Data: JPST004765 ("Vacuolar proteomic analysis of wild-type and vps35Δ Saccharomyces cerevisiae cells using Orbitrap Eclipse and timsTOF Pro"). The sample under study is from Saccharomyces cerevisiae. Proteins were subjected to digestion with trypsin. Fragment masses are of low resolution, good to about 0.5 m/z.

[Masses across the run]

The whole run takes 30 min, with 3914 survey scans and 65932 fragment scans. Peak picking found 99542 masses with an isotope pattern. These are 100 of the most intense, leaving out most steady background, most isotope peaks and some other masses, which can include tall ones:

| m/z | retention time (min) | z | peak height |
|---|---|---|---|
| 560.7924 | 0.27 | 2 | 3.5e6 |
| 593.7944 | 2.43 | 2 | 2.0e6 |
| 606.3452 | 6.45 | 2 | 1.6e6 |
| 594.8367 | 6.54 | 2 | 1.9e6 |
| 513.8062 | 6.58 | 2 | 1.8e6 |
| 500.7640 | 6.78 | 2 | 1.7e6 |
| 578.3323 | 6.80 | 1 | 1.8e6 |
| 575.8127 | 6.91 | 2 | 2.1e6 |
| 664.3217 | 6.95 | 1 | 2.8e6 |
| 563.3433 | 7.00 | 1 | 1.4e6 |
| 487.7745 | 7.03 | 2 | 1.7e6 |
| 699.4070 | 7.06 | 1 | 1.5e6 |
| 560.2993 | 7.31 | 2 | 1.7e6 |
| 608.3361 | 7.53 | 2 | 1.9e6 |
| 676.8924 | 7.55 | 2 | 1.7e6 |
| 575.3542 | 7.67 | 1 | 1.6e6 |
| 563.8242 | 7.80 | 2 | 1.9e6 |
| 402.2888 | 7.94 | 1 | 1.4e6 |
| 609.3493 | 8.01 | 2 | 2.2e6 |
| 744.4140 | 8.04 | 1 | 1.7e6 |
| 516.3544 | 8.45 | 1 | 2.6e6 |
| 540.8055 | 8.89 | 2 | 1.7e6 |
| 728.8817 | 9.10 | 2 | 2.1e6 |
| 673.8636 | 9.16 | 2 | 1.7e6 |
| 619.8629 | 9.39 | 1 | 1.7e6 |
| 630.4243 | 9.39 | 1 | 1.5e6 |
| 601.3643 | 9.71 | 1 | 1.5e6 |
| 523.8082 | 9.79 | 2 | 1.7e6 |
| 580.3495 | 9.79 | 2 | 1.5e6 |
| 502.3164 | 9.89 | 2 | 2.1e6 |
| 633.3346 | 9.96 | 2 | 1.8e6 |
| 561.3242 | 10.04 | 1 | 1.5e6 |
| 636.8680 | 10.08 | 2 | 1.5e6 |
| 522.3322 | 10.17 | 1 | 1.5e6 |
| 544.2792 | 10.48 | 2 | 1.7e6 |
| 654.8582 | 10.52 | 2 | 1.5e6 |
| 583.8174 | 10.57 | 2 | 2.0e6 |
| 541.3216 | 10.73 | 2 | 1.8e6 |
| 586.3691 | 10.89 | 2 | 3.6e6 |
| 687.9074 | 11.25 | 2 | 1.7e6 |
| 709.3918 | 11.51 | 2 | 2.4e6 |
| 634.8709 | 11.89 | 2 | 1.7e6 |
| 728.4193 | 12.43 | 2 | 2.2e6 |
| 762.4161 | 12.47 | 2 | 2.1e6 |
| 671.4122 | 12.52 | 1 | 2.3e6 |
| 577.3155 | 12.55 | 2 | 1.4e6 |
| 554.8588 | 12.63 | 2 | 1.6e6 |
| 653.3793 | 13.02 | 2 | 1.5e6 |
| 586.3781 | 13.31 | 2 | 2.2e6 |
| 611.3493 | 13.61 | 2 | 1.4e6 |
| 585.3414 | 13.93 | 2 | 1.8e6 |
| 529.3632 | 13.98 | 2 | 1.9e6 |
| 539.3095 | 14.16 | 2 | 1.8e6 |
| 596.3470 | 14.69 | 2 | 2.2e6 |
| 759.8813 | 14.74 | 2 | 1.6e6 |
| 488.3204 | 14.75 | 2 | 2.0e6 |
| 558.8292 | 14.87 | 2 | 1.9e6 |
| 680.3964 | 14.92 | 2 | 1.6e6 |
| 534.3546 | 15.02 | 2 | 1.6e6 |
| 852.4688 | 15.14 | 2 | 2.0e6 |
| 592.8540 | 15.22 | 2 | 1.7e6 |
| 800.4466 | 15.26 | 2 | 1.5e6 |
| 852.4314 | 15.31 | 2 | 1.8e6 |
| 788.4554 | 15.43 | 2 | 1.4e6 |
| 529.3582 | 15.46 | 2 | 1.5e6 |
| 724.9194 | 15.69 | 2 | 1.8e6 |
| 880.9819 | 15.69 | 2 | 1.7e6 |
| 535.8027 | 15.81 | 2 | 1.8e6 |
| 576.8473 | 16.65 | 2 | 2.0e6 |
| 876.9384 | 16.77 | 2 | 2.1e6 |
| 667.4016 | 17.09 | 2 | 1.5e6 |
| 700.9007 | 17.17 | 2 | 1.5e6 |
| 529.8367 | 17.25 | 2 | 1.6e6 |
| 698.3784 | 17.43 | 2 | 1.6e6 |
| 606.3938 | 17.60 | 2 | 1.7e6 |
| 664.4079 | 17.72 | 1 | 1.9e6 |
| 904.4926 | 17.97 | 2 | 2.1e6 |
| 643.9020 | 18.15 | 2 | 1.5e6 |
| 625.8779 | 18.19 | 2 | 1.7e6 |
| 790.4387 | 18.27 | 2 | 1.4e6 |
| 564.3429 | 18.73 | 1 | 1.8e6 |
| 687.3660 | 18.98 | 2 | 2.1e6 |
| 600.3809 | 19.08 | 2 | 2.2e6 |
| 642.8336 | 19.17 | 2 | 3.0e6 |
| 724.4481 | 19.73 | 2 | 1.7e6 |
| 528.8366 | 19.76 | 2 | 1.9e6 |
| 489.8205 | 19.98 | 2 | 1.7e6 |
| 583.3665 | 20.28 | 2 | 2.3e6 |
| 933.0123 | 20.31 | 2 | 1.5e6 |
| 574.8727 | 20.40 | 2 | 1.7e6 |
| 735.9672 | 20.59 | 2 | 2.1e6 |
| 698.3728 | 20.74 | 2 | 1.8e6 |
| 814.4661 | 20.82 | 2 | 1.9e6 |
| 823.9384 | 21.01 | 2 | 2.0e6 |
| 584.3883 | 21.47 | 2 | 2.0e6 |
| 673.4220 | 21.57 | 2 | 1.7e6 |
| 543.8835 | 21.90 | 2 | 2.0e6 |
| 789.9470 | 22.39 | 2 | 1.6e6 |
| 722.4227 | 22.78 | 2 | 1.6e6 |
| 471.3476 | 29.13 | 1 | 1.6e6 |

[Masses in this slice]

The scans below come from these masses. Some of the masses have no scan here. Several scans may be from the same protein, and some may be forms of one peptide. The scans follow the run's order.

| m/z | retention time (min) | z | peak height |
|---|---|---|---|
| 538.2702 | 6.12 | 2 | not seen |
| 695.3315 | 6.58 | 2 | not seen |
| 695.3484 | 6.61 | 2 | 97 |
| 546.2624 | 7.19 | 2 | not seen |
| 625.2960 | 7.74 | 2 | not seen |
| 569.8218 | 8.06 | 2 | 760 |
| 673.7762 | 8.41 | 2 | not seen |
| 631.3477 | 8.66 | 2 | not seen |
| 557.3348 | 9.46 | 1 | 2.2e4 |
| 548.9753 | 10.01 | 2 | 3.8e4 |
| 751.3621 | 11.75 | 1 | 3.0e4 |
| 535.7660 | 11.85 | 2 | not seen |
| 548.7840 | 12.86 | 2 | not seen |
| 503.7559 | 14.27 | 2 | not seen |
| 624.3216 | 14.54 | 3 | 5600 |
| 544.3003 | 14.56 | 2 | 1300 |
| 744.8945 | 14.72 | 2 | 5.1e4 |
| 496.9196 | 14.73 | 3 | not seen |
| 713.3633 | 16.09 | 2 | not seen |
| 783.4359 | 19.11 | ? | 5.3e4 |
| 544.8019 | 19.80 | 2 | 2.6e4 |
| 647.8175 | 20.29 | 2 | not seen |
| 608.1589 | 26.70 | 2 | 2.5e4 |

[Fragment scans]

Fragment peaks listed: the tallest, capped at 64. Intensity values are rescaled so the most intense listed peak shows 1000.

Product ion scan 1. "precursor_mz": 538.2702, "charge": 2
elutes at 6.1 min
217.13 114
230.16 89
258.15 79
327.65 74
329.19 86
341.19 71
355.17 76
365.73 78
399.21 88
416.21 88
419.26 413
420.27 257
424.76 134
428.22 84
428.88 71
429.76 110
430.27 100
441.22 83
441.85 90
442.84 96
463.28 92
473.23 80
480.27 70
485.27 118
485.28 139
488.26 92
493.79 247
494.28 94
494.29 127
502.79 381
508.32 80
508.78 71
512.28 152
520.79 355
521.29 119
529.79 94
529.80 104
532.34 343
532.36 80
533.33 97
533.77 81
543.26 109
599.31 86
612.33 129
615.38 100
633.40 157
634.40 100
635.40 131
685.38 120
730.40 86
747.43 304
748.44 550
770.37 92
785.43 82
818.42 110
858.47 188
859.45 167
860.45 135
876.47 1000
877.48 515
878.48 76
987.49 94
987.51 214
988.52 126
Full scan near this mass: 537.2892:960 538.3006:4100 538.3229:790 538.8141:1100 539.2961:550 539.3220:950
Fragment assignments:
y4: 419.26
y5: 532.34
y6: 633.40
y7: 747.43
y8: 876.47
y9^2+: 502.79
b3: 329.19
b8: 858.47
y6-18: 615.38
y7-17: 730.40
y9-17: 987.51
y8 M+1: 877.48
y9-17 M+1: 988.52
Putative IDs:
#1 AQENTLNSAK	firm, 99%
From: Transcription initiation factor IIE subunit beta (TFA2, P36145)

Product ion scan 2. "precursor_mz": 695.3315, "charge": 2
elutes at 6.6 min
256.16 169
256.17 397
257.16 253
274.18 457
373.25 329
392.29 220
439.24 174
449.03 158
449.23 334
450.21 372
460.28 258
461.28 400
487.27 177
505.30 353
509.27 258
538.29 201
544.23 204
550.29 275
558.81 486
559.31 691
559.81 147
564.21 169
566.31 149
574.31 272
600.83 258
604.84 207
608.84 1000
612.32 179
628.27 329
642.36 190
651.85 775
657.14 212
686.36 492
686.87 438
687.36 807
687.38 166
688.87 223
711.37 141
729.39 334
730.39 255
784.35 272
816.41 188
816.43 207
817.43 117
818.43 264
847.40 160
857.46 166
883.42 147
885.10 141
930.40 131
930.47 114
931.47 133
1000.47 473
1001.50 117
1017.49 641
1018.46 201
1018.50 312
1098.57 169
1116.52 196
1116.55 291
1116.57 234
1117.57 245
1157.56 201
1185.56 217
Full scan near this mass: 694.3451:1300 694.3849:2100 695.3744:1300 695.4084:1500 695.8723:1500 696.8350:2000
Fragment assignments:
y5: 505.30
y6: 642.36
y7: 729.39
y8: 816.43
y9: 930.40
y10: 1017.49
y10^2+: 509.27
y11: 1116.55
y11^2+: 558.81
y13^2+: 651.85
b3: 274.18
b4: 373.25
b5: 460.28
b6: 574.31
b10: 1000.47
y5-18: 487.27
y7-18: 711.37
y11-18: 1098.57
b3-18: 256.17
a9: 857.46
prec-18^2+: 686.36
y8 M+1: 817.43
b10 M+1: 1001.50
y10 M+1: 1018.46
Putative IDs:
#1 SSVVSNSSHN[Deamidated]GVSK	good, 95%
From: GTPase-activating protein BEM2/IPL2 (BEM2, P39960)

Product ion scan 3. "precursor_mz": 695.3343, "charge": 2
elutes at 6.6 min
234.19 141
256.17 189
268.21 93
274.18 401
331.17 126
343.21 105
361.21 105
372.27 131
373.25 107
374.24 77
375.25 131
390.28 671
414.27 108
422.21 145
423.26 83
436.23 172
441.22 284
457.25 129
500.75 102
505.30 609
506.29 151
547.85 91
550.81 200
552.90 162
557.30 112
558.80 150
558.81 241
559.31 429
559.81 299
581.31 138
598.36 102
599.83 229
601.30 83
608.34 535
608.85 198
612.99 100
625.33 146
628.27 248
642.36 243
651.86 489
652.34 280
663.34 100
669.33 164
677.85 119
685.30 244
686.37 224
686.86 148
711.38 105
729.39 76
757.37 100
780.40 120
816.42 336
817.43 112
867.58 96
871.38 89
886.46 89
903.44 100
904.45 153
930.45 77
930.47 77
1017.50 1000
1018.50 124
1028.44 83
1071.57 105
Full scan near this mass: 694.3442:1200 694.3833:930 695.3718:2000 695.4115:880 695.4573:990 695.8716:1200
The same precursor as scan 2 and at about the same time. Recurring here: scan 2's y5, y6, y7, y8, y9, y10, y11^2+ and y13^2+.
Fragment assignments:
y2: 234.19
y4: 390.28
y5: 505.30
y6: 642.36
y7: 729.39
y8: 816.42
y9: 930.45
y10: 1017.50
y11^2+: 558.81
y12^2+: 608.34
y13^2+: 651.86
b3: 274.18
y4-18: 372.27
y6-17: 625.33
y7-18: 711.38
b3-18: 256.17
b6-17: 557.30
y5 M+1: 506.29
y8 M+1: 817.43
y10 M+1: 1018.50
Putative IDs:
#1 SSVVSNSSHN[Deamidated]GVSK	firm, 98%
From: GTPase-activating protein BEM2/IPL2 (BEM2, P39960)

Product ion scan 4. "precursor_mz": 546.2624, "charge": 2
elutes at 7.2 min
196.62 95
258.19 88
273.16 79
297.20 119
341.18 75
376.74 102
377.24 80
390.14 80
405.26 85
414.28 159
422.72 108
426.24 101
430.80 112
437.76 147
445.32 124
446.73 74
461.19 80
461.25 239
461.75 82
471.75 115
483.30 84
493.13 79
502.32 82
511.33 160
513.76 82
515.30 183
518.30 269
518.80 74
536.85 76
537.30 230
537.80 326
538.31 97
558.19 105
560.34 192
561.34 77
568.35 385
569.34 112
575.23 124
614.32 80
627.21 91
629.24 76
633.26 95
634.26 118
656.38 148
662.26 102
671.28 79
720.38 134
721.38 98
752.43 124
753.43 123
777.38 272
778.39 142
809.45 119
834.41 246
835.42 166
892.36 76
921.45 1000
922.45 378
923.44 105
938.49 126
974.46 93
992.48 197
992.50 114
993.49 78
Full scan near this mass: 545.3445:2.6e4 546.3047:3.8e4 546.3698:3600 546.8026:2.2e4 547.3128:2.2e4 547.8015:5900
Fragment assignments:
y4: 445.32
y5: 560.34
y6: 720.38
y7: 777.38
y8: 834.41
y9: 921.45
y9^2+: 461.25
y10: 992.48
b3: 258.19
y10-18: 974.46
b4-18: 297.20
b7-18: 629.24
prec-18^2+: 537.30
y5 M+1: 561.34
y7 M+1: 778.39
y8 M+1: 835.42
y9 M+1: 922.45
Putative IDs:
#1 VASGGC[Carbamidomethyl]DNALK	firm, 99%
From: mRNA export factor GLE2 (GLE2, P40066)

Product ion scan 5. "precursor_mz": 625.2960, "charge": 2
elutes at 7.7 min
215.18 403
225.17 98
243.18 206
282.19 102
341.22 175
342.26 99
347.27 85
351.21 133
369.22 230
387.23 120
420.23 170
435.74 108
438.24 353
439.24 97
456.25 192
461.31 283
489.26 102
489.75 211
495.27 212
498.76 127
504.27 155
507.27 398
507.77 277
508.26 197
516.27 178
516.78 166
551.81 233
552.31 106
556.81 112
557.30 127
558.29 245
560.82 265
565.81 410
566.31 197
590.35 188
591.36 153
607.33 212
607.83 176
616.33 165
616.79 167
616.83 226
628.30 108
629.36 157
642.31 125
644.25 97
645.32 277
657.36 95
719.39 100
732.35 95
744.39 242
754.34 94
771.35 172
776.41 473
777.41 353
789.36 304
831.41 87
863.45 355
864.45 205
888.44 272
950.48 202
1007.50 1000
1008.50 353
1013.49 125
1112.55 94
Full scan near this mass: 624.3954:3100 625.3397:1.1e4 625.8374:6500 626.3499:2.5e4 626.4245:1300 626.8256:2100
Fragment assignments:
y3: 347.27
y4: 461.31
y5: 590.35
y6: 719.39
y7: 776.41
y8: 863.45
y9: 950.48
y10: 1007.50
y10^2+: 504.27
y11^2+: 560.82
b2: 243.18
b4: 387.23
b8: 789.36
b11^2+: 565.81
b2-18: 225.17
b3-18: 282.19
b4-18: 369.22
b5-18: 456.25
b7-18: 642.31
b8-18: 771.35
b10-18: 1013.49
b11-18: 1112.55
a2: 215.18
prec-18^2+: 616.33
y8 M+1: 864.45
y10 M+1: 1008.50
Putative IDs:
#1 EIGSSGEENKVT	firm, 99%
From: Protein PET10 (PET10, P36139)

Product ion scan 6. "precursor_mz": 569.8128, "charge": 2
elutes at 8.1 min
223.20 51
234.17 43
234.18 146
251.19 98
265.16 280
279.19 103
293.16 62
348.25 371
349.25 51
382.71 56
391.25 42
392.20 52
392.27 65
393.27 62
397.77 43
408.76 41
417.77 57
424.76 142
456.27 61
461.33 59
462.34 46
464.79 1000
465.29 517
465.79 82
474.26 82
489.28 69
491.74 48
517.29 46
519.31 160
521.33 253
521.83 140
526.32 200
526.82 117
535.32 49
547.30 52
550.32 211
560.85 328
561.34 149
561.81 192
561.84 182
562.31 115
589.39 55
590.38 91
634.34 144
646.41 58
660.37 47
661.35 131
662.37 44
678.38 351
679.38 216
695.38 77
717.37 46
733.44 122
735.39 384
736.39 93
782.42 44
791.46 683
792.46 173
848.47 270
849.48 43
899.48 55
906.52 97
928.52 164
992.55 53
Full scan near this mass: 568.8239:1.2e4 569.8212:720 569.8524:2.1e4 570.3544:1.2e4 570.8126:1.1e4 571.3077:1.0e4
Fragment assignments:
y2: 234.18
y6: 550.32
y7: 678.38
y8: 791.46
y9: 928.52
y9^2+: 464.79
y10^2+: 521.33
b3: 348.25
b4: 461.33
b5: 589.39
b6: 646.41
b7: 733.44
b10: 992.55
y7-18: 660.37
y7-17: 661.35
prec-18^2+: 560.85
y7-17 M+1: 662.37
y8 M+1: 792.46
Putative IDs:
#1 PLHLQGSTASK	firm, 99%
From: Protein PET10 (PET10, P36139)

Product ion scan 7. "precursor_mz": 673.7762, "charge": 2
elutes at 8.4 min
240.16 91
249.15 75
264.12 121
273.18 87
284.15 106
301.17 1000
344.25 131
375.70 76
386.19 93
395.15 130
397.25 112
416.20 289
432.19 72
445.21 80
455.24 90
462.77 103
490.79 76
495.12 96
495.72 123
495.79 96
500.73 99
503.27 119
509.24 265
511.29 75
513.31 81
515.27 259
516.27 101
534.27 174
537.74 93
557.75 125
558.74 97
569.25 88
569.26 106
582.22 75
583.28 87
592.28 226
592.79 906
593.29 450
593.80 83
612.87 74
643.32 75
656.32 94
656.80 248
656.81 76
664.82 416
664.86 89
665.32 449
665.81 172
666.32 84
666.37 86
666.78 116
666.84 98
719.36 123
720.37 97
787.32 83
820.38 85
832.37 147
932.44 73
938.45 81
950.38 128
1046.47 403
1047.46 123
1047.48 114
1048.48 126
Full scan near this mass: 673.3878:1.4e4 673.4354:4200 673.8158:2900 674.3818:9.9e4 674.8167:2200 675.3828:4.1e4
Fragment assignments:
y3: 397.25
y7: 832.37
y9: 1046.47
y10^2+: 592.28
b2: 301.17
b3: 416.20
b4: 515.27
b8: 950.38
y4-17: 511.29
b8-18: 932.44
a2: 273.18
prec-18^2+: 664.82
b4 M+1: 516.27
y9 M+1: 1047.46
Putative IDs:
#1 YHDVC[Carbamidomethyl]SGMYSK	firm, 99%
From: Uncharacterized membrane protein YHL071W (YHL017W, P38745)

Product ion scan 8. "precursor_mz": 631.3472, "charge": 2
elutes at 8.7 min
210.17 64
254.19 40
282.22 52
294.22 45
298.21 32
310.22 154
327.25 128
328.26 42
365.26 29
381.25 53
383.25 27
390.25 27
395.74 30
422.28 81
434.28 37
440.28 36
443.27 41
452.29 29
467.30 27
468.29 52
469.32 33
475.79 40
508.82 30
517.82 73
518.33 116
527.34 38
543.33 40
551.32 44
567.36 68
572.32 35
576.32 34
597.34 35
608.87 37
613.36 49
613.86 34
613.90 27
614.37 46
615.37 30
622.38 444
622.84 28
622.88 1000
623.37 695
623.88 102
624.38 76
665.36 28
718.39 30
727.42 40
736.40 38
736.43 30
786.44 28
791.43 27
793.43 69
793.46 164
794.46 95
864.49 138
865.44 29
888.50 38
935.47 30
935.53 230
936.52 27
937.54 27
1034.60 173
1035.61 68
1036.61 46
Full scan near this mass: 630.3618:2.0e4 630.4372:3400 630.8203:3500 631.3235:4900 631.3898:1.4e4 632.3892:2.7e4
Fragment assignments:
y2: 294.22
y3: 365.26
y4: 422.28
y5: 551.32
y6: 736.40
y7: 793.46
y8: 864.49
y9: 935.53
y9^2+: 468.29
y10: 1034.60
y10^2+: 517.82
y11^2+: 567.36
b3: 327.25
b5: 469.32
y6-18: 718.39
b2-18: 210.17
b3-17: 310.22
b4-17: 381.25
b5-17: 452.29
prec-18^2+: 622.38
y7 M+1: 794.46
y8 M+1: 865.44
y9 M+1: 936.52
y10 M+1: 1035.61
Putative IDs:
#1 QVVAAGK[Carbamidomethyl]EGAFK	fair, 75%
From: Protein PET10 (PET10, P36139), if the peptide is right

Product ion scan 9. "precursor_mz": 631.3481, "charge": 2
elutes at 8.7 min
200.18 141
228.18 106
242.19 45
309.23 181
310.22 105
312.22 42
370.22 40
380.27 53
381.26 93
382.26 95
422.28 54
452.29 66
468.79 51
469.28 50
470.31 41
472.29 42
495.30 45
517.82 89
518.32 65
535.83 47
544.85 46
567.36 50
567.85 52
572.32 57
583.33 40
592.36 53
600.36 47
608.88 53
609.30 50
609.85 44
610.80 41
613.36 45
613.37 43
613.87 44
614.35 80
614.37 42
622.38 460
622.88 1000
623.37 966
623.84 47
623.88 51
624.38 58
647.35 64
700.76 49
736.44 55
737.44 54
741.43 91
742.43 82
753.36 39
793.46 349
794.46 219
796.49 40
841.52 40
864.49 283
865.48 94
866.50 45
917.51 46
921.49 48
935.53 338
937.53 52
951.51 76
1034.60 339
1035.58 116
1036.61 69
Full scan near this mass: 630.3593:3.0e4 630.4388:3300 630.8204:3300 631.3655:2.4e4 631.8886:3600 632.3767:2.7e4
Fragment assignments:
y4: 422.28
y6: 736.44
y7: 793.46
y8: 864.49
y9: 935.53
y10: 1034.60
y10^2+: 517.82
y11^2+: 567.36
b2: 228.18
b5: 469.28
y9-18: 917.51
b3-18: 309.23
b4-18: 380.27
b4-17: 381.26
b5-17: 452.29
b10-17: 951.51
a2: 200.18
a4: 370.22
prec-18^2+: 622.38
y7 M+1: 794.46
y8 M+1: 865.48
y10 M+1: 1035.58
Putative IDs:
#1 QVVAAGK[Carbamidomethyl]EGAFK	fair, 70%
From: Protein PET10 (PET10, P36139), if the peptide is right

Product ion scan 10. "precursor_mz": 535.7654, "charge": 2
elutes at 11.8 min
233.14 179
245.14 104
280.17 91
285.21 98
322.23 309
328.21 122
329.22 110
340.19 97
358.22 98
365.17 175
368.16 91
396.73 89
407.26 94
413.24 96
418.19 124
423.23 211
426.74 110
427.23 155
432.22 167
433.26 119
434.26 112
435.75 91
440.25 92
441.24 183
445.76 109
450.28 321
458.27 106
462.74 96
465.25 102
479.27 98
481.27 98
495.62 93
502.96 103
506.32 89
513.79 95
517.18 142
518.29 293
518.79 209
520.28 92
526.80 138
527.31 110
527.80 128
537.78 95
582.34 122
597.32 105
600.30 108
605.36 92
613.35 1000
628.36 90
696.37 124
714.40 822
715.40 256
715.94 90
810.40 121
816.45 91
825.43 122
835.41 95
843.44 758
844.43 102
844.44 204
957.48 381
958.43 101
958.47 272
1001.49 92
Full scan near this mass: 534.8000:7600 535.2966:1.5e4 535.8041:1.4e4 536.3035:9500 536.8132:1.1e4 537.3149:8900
Fragment assignments:
y2: 322.23
y3: 450.28
y4: 613.35
y5: 714.40
y6: 843.44
y7: 957.48
y7^2+: 479.27
b4: 458.27
y3-18: 432.22
y5-18: 696.37
y6-18: 825.43
b3-17: 340.19
b4-18: 440.25
b4-17: 441.24
prec-18^2+: 526.80
y5 M+1: 715.40
y6 M+1: 844.43
y7 M+1: 958.43
Putative IDs:
#1 LNETYQRF	firm, 99%
From: Protein PET10 (PET10, P36139)

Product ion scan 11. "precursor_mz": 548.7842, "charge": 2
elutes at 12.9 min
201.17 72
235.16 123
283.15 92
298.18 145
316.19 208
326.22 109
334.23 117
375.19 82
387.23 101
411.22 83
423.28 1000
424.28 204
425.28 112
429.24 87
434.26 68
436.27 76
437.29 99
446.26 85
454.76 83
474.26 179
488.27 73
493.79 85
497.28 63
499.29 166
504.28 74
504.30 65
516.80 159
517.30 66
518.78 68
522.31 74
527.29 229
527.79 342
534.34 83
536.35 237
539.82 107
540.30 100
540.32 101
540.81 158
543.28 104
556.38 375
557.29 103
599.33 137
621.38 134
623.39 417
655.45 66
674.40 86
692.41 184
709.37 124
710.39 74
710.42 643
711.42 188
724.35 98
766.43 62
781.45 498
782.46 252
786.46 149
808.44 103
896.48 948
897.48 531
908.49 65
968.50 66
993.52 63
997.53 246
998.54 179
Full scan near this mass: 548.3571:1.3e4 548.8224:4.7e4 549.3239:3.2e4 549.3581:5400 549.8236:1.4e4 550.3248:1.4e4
Fragment assignments:
y3: 326.22
y4: 423.28
y5: 536.35
y6: 623.39
y7: 710.42
y8: 781.45
y9: 896.48
y10: 997.53
y10^2+: 499.29
b2: 201.17
b3: 316.19
b4: 387.23
b5: 474.26
b7: 674.40
b9: 908.49
b10^2+: 504.28
y7-18: 692.41
b3-18: 298.18
b6-18: 543.28
prec-18^2+: 539.82
y4 M+1: 424.28
y7 M+1: 711.42
y8 M+1: 782.46
y9 M+1: 897.48
y10 M+1: 998.54
Putative IDs:
#1 VTDASSLPHVA	firm, 99%
From: Protein PET10 (PET10, P36139)

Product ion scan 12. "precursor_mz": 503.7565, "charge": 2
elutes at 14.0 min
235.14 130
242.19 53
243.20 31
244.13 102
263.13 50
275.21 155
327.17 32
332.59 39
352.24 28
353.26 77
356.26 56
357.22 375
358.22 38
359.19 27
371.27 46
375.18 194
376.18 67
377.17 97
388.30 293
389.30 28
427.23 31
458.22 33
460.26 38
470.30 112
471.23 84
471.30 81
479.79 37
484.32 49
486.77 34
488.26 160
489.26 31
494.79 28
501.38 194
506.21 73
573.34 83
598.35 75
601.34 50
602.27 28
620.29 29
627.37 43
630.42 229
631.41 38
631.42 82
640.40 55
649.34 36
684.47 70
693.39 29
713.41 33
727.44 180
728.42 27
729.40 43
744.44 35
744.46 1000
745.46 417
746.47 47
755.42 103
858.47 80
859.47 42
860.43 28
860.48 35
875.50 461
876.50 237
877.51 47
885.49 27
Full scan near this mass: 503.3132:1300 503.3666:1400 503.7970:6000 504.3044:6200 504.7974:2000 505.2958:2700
Fragment assignments:
y2: 275.21
y3: 388.30
y4: 501.38
y5: 630.42
y6: 744.46
y7: 875.50
b2: 263.13
b3: 377.17
b4: 506.21
y3-17: 371.27
y4-17: 484.32
y6-17: 727.44
y7-17: 858.47
b4-18: 488.26
b5-18: 601.34
a2: 235.14
y3 M+1: 389.30
y5 M+1: 631.41
y6-17 M+1: 728.42
y6 M+1: 745.46
y7-17 M+1: 859.47
y7 M+1: 876.50
Putative IDs:
#1 MMNELLQK	firm, 99%
From: GTPase-activating protein BEM2/IPL2 (BEM2, P39960)

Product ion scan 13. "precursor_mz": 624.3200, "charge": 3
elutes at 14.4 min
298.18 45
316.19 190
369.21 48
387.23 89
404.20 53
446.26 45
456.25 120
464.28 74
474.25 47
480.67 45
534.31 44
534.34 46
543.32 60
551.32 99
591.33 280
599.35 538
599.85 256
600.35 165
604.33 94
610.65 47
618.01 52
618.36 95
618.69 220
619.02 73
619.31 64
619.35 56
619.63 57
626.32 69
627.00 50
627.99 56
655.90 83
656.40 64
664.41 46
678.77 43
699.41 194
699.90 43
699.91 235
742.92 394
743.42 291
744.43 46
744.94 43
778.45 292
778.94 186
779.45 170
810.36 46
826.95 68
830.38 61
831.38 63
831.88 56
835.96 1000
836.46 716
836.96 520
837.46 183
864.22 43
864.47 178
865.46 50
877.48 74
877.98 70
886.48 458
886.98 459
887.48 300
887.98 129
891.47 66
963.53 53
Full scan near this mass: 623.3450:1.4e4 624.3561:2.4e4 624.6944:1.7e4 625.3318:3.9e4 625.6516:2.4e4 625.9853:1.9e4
Relative to scan 11, this peptide measures about 774.38 Da heavier. The peaks in common include that scan's b3, b4 and b5. Shifted by that mass, divided by the ion's charge: that scan's y10^2+ to 886.48 (y17^2+ here).
Fragment assignments:
y4: 464.28
y5: 551.32
y6: 664.41
y8: 864.47
y9: 963.53
y11^2+: 599.35
y12^2+: 655.90
y13^2+: 699.41
y14^2+: 742.92
y15^2+: 778.45
y16^2+: 835.96
y17^2+: 886.48
b3: 316.19
b4: 387.23
b5: 474.25
b12^2+: 604.33
y5-17: 534.31
b3-18: 298.18
b4-18: 369.21
b5-18: 456.25
b6-18: 543.32
prec-18^3+: 618.69
y8 M+1: 865.46
Putative IDs:
#1 VTDASSLPHVAELSSTTR	firm, 99%
From: Protein PET10 (PET10, P36139)

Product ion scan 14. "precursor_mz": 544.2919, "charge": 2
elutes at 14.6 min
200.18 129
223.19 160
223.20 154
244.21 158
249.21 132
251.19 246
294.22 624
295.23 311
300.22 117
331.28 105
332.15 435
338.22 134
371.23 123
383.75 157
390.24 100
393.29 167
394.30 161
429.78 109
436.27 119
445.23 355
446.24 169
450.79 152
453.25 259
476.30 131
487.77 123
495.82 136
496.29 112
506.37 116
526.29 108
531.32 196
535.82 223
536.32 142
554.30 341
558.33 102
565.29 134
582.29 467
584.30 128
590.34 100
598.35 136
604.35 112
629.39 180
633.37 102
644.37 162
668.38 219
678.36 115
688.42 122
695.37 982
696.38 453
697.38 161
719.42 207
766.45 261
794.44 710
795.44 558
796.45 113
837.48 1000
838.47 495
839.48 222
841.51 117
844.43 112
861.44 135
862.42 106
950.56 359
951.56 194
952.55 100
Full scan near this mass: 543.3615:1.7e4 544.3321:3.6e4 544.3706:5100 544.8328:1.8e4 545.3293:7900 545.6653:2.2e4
Fragment assignments:
y2: 294.22
y3: 393.29
y4: 506.37
y7: 837.48
y8: 950.56
b2: 251.19
b3: 338.22
b4: 453.25
b5: 582.29
b6: 695.37
b7: 794.44
a2: 223.19
b6 M+1: 696.38
y7 M+1: 838.47
y8 M+1: 951.56
Putative IDs:
#1 HISDELVFK	firm, 99%
From: GTPase-activating protein BEM2/IPL2 (BEM2, P39960)

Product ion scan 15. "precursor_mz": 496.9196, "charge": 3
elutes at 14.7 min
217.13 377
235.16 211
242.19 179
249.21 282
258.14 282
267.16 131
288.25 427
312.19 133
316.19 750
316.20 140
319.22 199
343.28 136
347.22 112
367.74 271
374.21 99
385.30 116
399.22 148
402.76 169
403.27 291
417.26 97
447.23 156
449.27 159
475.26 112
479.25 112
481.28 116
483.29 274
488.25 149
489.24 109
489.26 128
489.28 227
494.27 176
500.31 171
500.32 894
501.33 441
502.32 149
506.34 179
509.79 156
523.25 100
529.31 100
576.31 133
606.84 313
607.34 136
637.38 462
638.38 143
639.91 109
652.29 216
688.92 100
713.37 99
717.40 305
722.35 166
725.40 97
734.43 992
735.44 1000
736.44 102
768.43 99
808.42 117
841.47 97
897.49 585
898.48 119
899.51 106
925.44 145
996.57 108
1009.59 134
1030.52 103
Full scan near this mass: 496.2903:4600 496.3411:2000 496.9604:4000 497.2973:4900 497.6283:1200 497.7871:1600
Fragment assignments:
y2: 288.25
y3: 403.27
y4: 500.32
y5: 637.38
y5^2+: 319.22
y6: 734.43
y6^2+: 367.74
y7: 897.49
y7^2+: 449.27
y8: 996.57
y10^2+: 606.84
y3-18: 385.30
y4-17: 483.29
b4-18: 475.26
a2: 249.21
y5 M+1: 638.38
y7 M+1: 898.48
Putative IDs:
#1 YLSEVYPHPDLR	firm, 99%
From: GTPase-activating protein BEM2/IPL2 (BEM2, P39960)

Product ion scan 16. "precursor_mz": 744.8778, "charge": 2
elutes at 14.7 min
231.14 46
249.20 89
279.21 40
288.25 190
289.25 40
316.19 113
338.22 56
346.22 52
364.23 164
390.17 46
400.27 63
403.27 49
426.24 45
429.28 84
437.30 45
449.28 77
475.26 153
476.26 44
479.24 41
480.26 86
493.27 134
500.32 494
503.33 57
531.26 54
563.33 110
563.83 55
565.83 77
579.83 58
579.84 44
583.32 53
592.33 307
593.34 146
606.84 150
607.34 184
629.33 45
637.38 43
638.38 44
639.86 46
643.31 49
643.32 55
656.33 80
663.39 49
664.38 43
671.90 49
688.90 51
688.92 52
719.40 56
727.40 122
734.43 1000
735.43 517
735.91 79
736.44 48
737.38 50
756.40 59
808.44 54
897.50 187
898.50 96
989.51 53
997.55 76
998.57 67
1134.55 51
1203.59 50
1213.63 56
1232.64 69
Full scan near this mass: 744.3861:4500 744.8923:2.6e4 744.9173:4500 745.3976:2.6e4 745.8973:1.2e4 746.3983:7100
Same neutral mass as scan 15, in a different charge state and at about the same time. Shared peaks include scan 15's y2, y3, y4, y5, y6, y7, y7^2+ and y10^2+.
Fragment assignments:
y2: 288.25
y3: 403.27
y4: 500.32
y5: 637.38
y6: 734.43
y7: 897.50
y7^2+: 449.28
y9^2+: 563.33
y10^2+: 606.84
y11^2+: 663.39
b3: 364.23
b4: 493.27
b5: 592.33
b8: 989.51
b3-18: 346.22
b4-18: 475.26
b6-18: 737.38
a2: 249.20
a6: 727.40
prec-18^2+: 735.91
b5 M+1: 593.34
y6 M+1: 735.43
y7 M+1: 898.50
Putative IDs:
#1 YLSEVYPHPDLR	firm, 99%
From: GTPase-activating protein BEM2/IPL2 (BEM2, P39960)

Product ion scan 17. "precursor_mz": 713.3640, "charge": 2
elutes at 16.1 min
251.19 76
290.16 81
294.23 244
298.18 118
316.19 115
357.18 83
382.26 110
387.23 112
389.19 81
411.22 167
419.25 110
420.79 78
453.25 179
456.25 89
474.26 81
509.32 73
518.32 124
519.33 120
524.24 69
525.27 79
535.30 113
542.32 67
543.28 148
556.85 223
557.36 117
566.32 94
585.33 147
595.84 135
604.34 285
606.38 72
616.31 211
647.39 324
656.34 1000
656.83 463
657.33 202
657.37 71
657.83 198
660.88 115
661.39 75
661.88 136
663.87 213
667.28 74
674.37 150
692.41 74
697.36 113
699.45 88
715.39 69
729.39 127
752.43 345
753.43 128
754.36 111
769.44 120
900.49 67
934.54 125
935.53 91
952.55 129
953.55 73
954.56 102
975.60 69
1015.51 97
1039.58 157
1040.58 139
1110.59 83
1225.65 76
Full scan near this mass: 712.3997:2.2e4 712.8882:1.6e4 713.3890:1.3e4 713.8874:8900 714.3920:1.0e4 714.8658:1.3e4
Against scan 11, this peptide measures about 329.16 Da heavier. The peaks in common include scan 11's b3, b4, b5 and b7. Shifted by that mass: that scan's y4 to 752.43 (y7 here), y6 to 952.55 (y9 here), y7 to 1039.58 (y10 here), y8 to 1110.59 (y11 here), y9 to 1225.65 (y12 here).
Fragment assignments:
y4: 419.25
y5: 518.32
y7: 752.43
y9: 952.55
y10: 1039.58
y11: 1110.59
y12: 1225.65
y13^2+: 663.87
b3: 316.19
b4: 387.23
b5: 474.26
b7: 674.37
b13^2+: 660.88
y9-18: 934.54
b3-18: 298.18
b5-18: 456.25
b6-18: 543.28
b7-18: 656.34
b12^2+ or y12-18^2+: 604.34
y9-18 M+1: 935.53
y9 M+1: 953.55
Putative IDs:
#1 VTDASSLPHVAELS	firm, 99%
From: Protein PET10 (PET10, P36139)

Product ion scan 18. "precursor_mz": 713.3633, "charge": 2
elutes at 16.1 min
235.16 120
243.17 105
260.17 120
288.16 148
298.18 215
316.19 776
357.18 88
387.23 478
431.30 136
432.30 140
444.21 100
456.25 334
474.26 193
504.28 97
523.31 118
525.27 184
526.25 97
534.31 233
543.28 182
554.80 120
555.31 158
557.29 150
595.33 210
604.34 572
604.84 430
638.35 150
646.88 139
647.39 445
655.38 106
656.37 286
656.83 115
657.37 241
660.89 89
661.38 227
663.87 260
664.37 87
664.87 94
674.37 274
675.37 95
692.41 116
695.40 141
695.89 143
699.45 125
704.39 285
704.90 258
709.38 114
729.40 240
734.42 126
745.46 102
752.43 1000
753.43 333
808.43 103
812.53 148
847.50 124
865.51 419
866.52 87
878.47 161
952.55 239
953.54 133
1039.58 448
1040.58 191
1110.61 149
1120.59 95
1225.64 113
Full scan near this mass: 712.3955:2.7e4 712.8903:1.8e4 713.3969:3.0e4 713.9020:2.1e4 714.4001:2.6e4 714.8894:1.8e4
The same precursor as scan 17 and at about the same time. Shared peaks include scan 17's b5, b7, y7, y9, y10, y11, y12 and y13^2+.
Fragment assignments:
y6: 655.38
y7: 752.43
y8: 865.51
y9: 952.55
y10: 1039.58
y11: 1110.61
y12: 1225.64
y13^2+: 663.87
b3: 316.19
b4: 387.23
b5: 474.26
b7: 674.37
y7-18: 734.42
y8-18: 847.50
b3-18: 298.18
b5-18: 456.25
b6-18: 543.28
b7-18: 656.37
a3: 288.16
b12^2+ or y12-18^2+: 604.34
prec-18^2+: 704.39
b7 M+1: 675.37
y7 M+1: 753.43
y8 M+1: 866.52
y9 M+1: 953.54
y10 M+1: 1040.58
Putative IDs:
#1 VTDASSLPHVAELS	firm, 99%
From: Protein PET10 (PET10, P36139)

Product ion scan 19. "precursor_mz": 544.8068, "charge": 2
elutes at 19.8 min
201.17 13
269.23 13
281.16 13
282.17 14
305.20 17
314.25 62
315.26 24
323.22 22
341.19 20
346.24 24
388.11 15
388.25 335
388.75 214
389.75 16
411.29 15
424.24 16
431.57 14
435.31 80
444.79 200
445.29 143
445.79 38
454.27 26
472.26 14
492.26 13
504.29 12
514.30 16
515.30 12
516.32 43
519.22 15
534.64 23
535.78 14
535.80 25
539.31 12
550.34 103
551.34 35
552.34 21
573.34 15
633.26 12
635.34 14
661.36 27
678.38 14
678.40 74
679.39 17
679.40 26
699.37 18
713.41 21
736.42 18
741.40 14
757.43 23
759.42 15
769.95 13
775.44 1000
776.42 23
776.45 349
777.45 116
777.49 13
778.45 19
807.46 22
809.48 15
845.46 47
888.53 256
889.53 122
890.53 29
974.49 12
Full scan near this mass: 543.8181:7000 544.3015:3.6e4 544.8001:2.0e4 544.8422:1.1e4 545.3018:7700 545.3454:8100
Fragment assignments:
y3: 435.31
y4: 550.34
y5: 678.40
y6: 775.44
y6^2+: 388.25
y7: 888.53
y7^2+: 444.79
b3: 314.25
y5-17: 661.36
y6-18: 757.43
prec-18^2+: 535.80
y4 M+1: 551.34
y5 M+1: 679.39
y6 M+1: 776.42
y7 M+1: 889.53
Putative IDs:
#1 TVLPQDLFR	firm, 99%
From: Protein COS6 (COS6, P53344)

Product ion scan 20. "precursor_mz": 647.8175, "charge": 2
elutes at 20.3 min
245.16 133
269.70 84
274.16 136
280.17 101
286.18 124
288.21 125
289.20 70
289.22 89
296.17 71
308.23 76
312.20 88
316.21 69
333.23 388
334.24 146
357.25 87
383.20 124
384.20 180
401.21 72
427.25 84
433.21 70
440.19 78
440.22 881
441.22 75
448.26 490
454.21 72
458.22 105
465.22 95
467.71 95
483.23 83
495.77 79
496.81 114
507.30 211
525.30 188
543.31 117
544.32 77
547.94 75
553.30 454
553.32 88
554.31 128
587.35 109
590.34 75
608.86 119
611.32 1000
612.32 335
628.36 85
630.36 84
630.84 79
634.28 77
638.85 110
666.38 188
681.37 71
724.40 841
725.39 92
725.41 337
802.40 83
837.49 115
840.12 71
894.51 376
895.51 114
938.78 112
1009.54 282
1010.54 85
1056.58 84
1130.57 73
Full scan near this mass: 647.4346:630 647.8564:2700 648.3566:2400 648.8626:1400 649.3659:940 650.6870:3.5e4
Fragment assignments:
y2: 333.23
y3: 448.26
y4: 611.32
y5: 724.40
y6: 837.49
y7: 894.51
y8: 1009.54
b3: 286.18
b4: 401.21
b5: 458.22
y2-17: 316.21
b4-18: 383.20
b5-18: 440.22
b6-18: 553.30
b7-18: 666.38
b10-18: 1130.57
a6: 543.31
prec-18^2+: 638.85
y4 M+1: 612.32
y5 M+1: 725.39
y7 M+1: 895.51
y8 M+1: 1010.54
Putative IDs:
#1 EGVDGLLYN[Deamidated]WK	firm, 98%
From: Protein PET10 (PET10, P36139)

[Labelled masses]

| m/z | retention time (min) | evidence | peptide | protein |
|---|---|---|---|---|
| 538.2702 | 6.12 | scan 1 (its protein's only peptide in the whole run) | AQENTLNSAK | TFA2 (rests on one peptide) |
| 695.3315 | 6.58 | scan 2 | SSVVSNSSHN[Deamidated]GVSK | BEM2 |
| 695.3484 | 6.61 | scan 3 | SSVVSNSSHN[Deamidated]GVSK | BEM2 |
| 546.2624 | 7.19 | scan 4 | VASGGC[Carbamidomethyl]DNALK | GLE2 |
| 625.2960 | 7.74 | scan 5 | EIGSSGEENKVT | PET10 |
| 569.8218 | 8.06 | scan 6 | PLHLQGSTASK | PET10 |
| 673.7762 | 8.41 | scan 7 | YHDVC[Carbamidomethyl]SGMYSK | YHL017W |
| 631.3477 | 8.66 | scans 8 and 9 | QVVAAGK[Carbamidomethyl]EGAFK (uncertain) | PET10, if the peptide is right |
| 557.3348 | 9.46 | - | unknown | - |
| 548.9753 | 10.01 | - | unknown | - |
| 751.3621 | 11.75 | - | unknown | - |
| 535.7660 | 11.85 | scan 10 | LNETYQRF | PET10 |
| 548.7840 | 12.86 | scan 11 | VTDASSLPHVA | PET10 |
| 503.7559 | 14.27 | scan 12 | MMNELLQK | BEM2 |
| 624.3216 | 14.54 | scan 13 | VTDASSLPHVAELSSTTR | PET10 |
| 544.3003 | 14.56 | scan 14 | HISDELVFK | BEM2 |
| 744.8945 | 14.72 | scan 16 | YLSEVYPHPDLR | BEM2 |
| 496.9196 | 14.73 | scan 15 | YLSEVYPHPDLR | BEM2 |
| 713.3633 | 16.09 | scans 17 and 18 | VTDASSLPHVAELS | PET10 |
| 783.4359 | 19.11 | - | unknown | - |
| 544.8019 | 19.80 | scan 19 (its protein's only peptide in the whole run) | TVLPQDLFR | COS6 (rests on one peptide) |
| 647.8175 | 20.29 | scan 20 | EGVDGLLYN[Deamidated]WK | PET10 |
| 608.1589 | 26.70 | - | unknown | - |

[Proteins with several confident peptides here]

- Scans 2, 3, 12, 14, 15 and 16: 4 peptides of GTPase-activating protein BEM2/IPL2 (BEM2, P39960). These scans cover residues 396-407, 995-1003, 1819-1832 and 2085-2092 of its 2167 residues.
- Scans 5, 6, 10, 11, 13, 17, 18 and 20: 7 peptides of Protein PET10 (PET10, P36139). These scans cover residues 95-105, 138-176 and 225-232 of its 283 residues. Scans 8 and 9 may belong here too.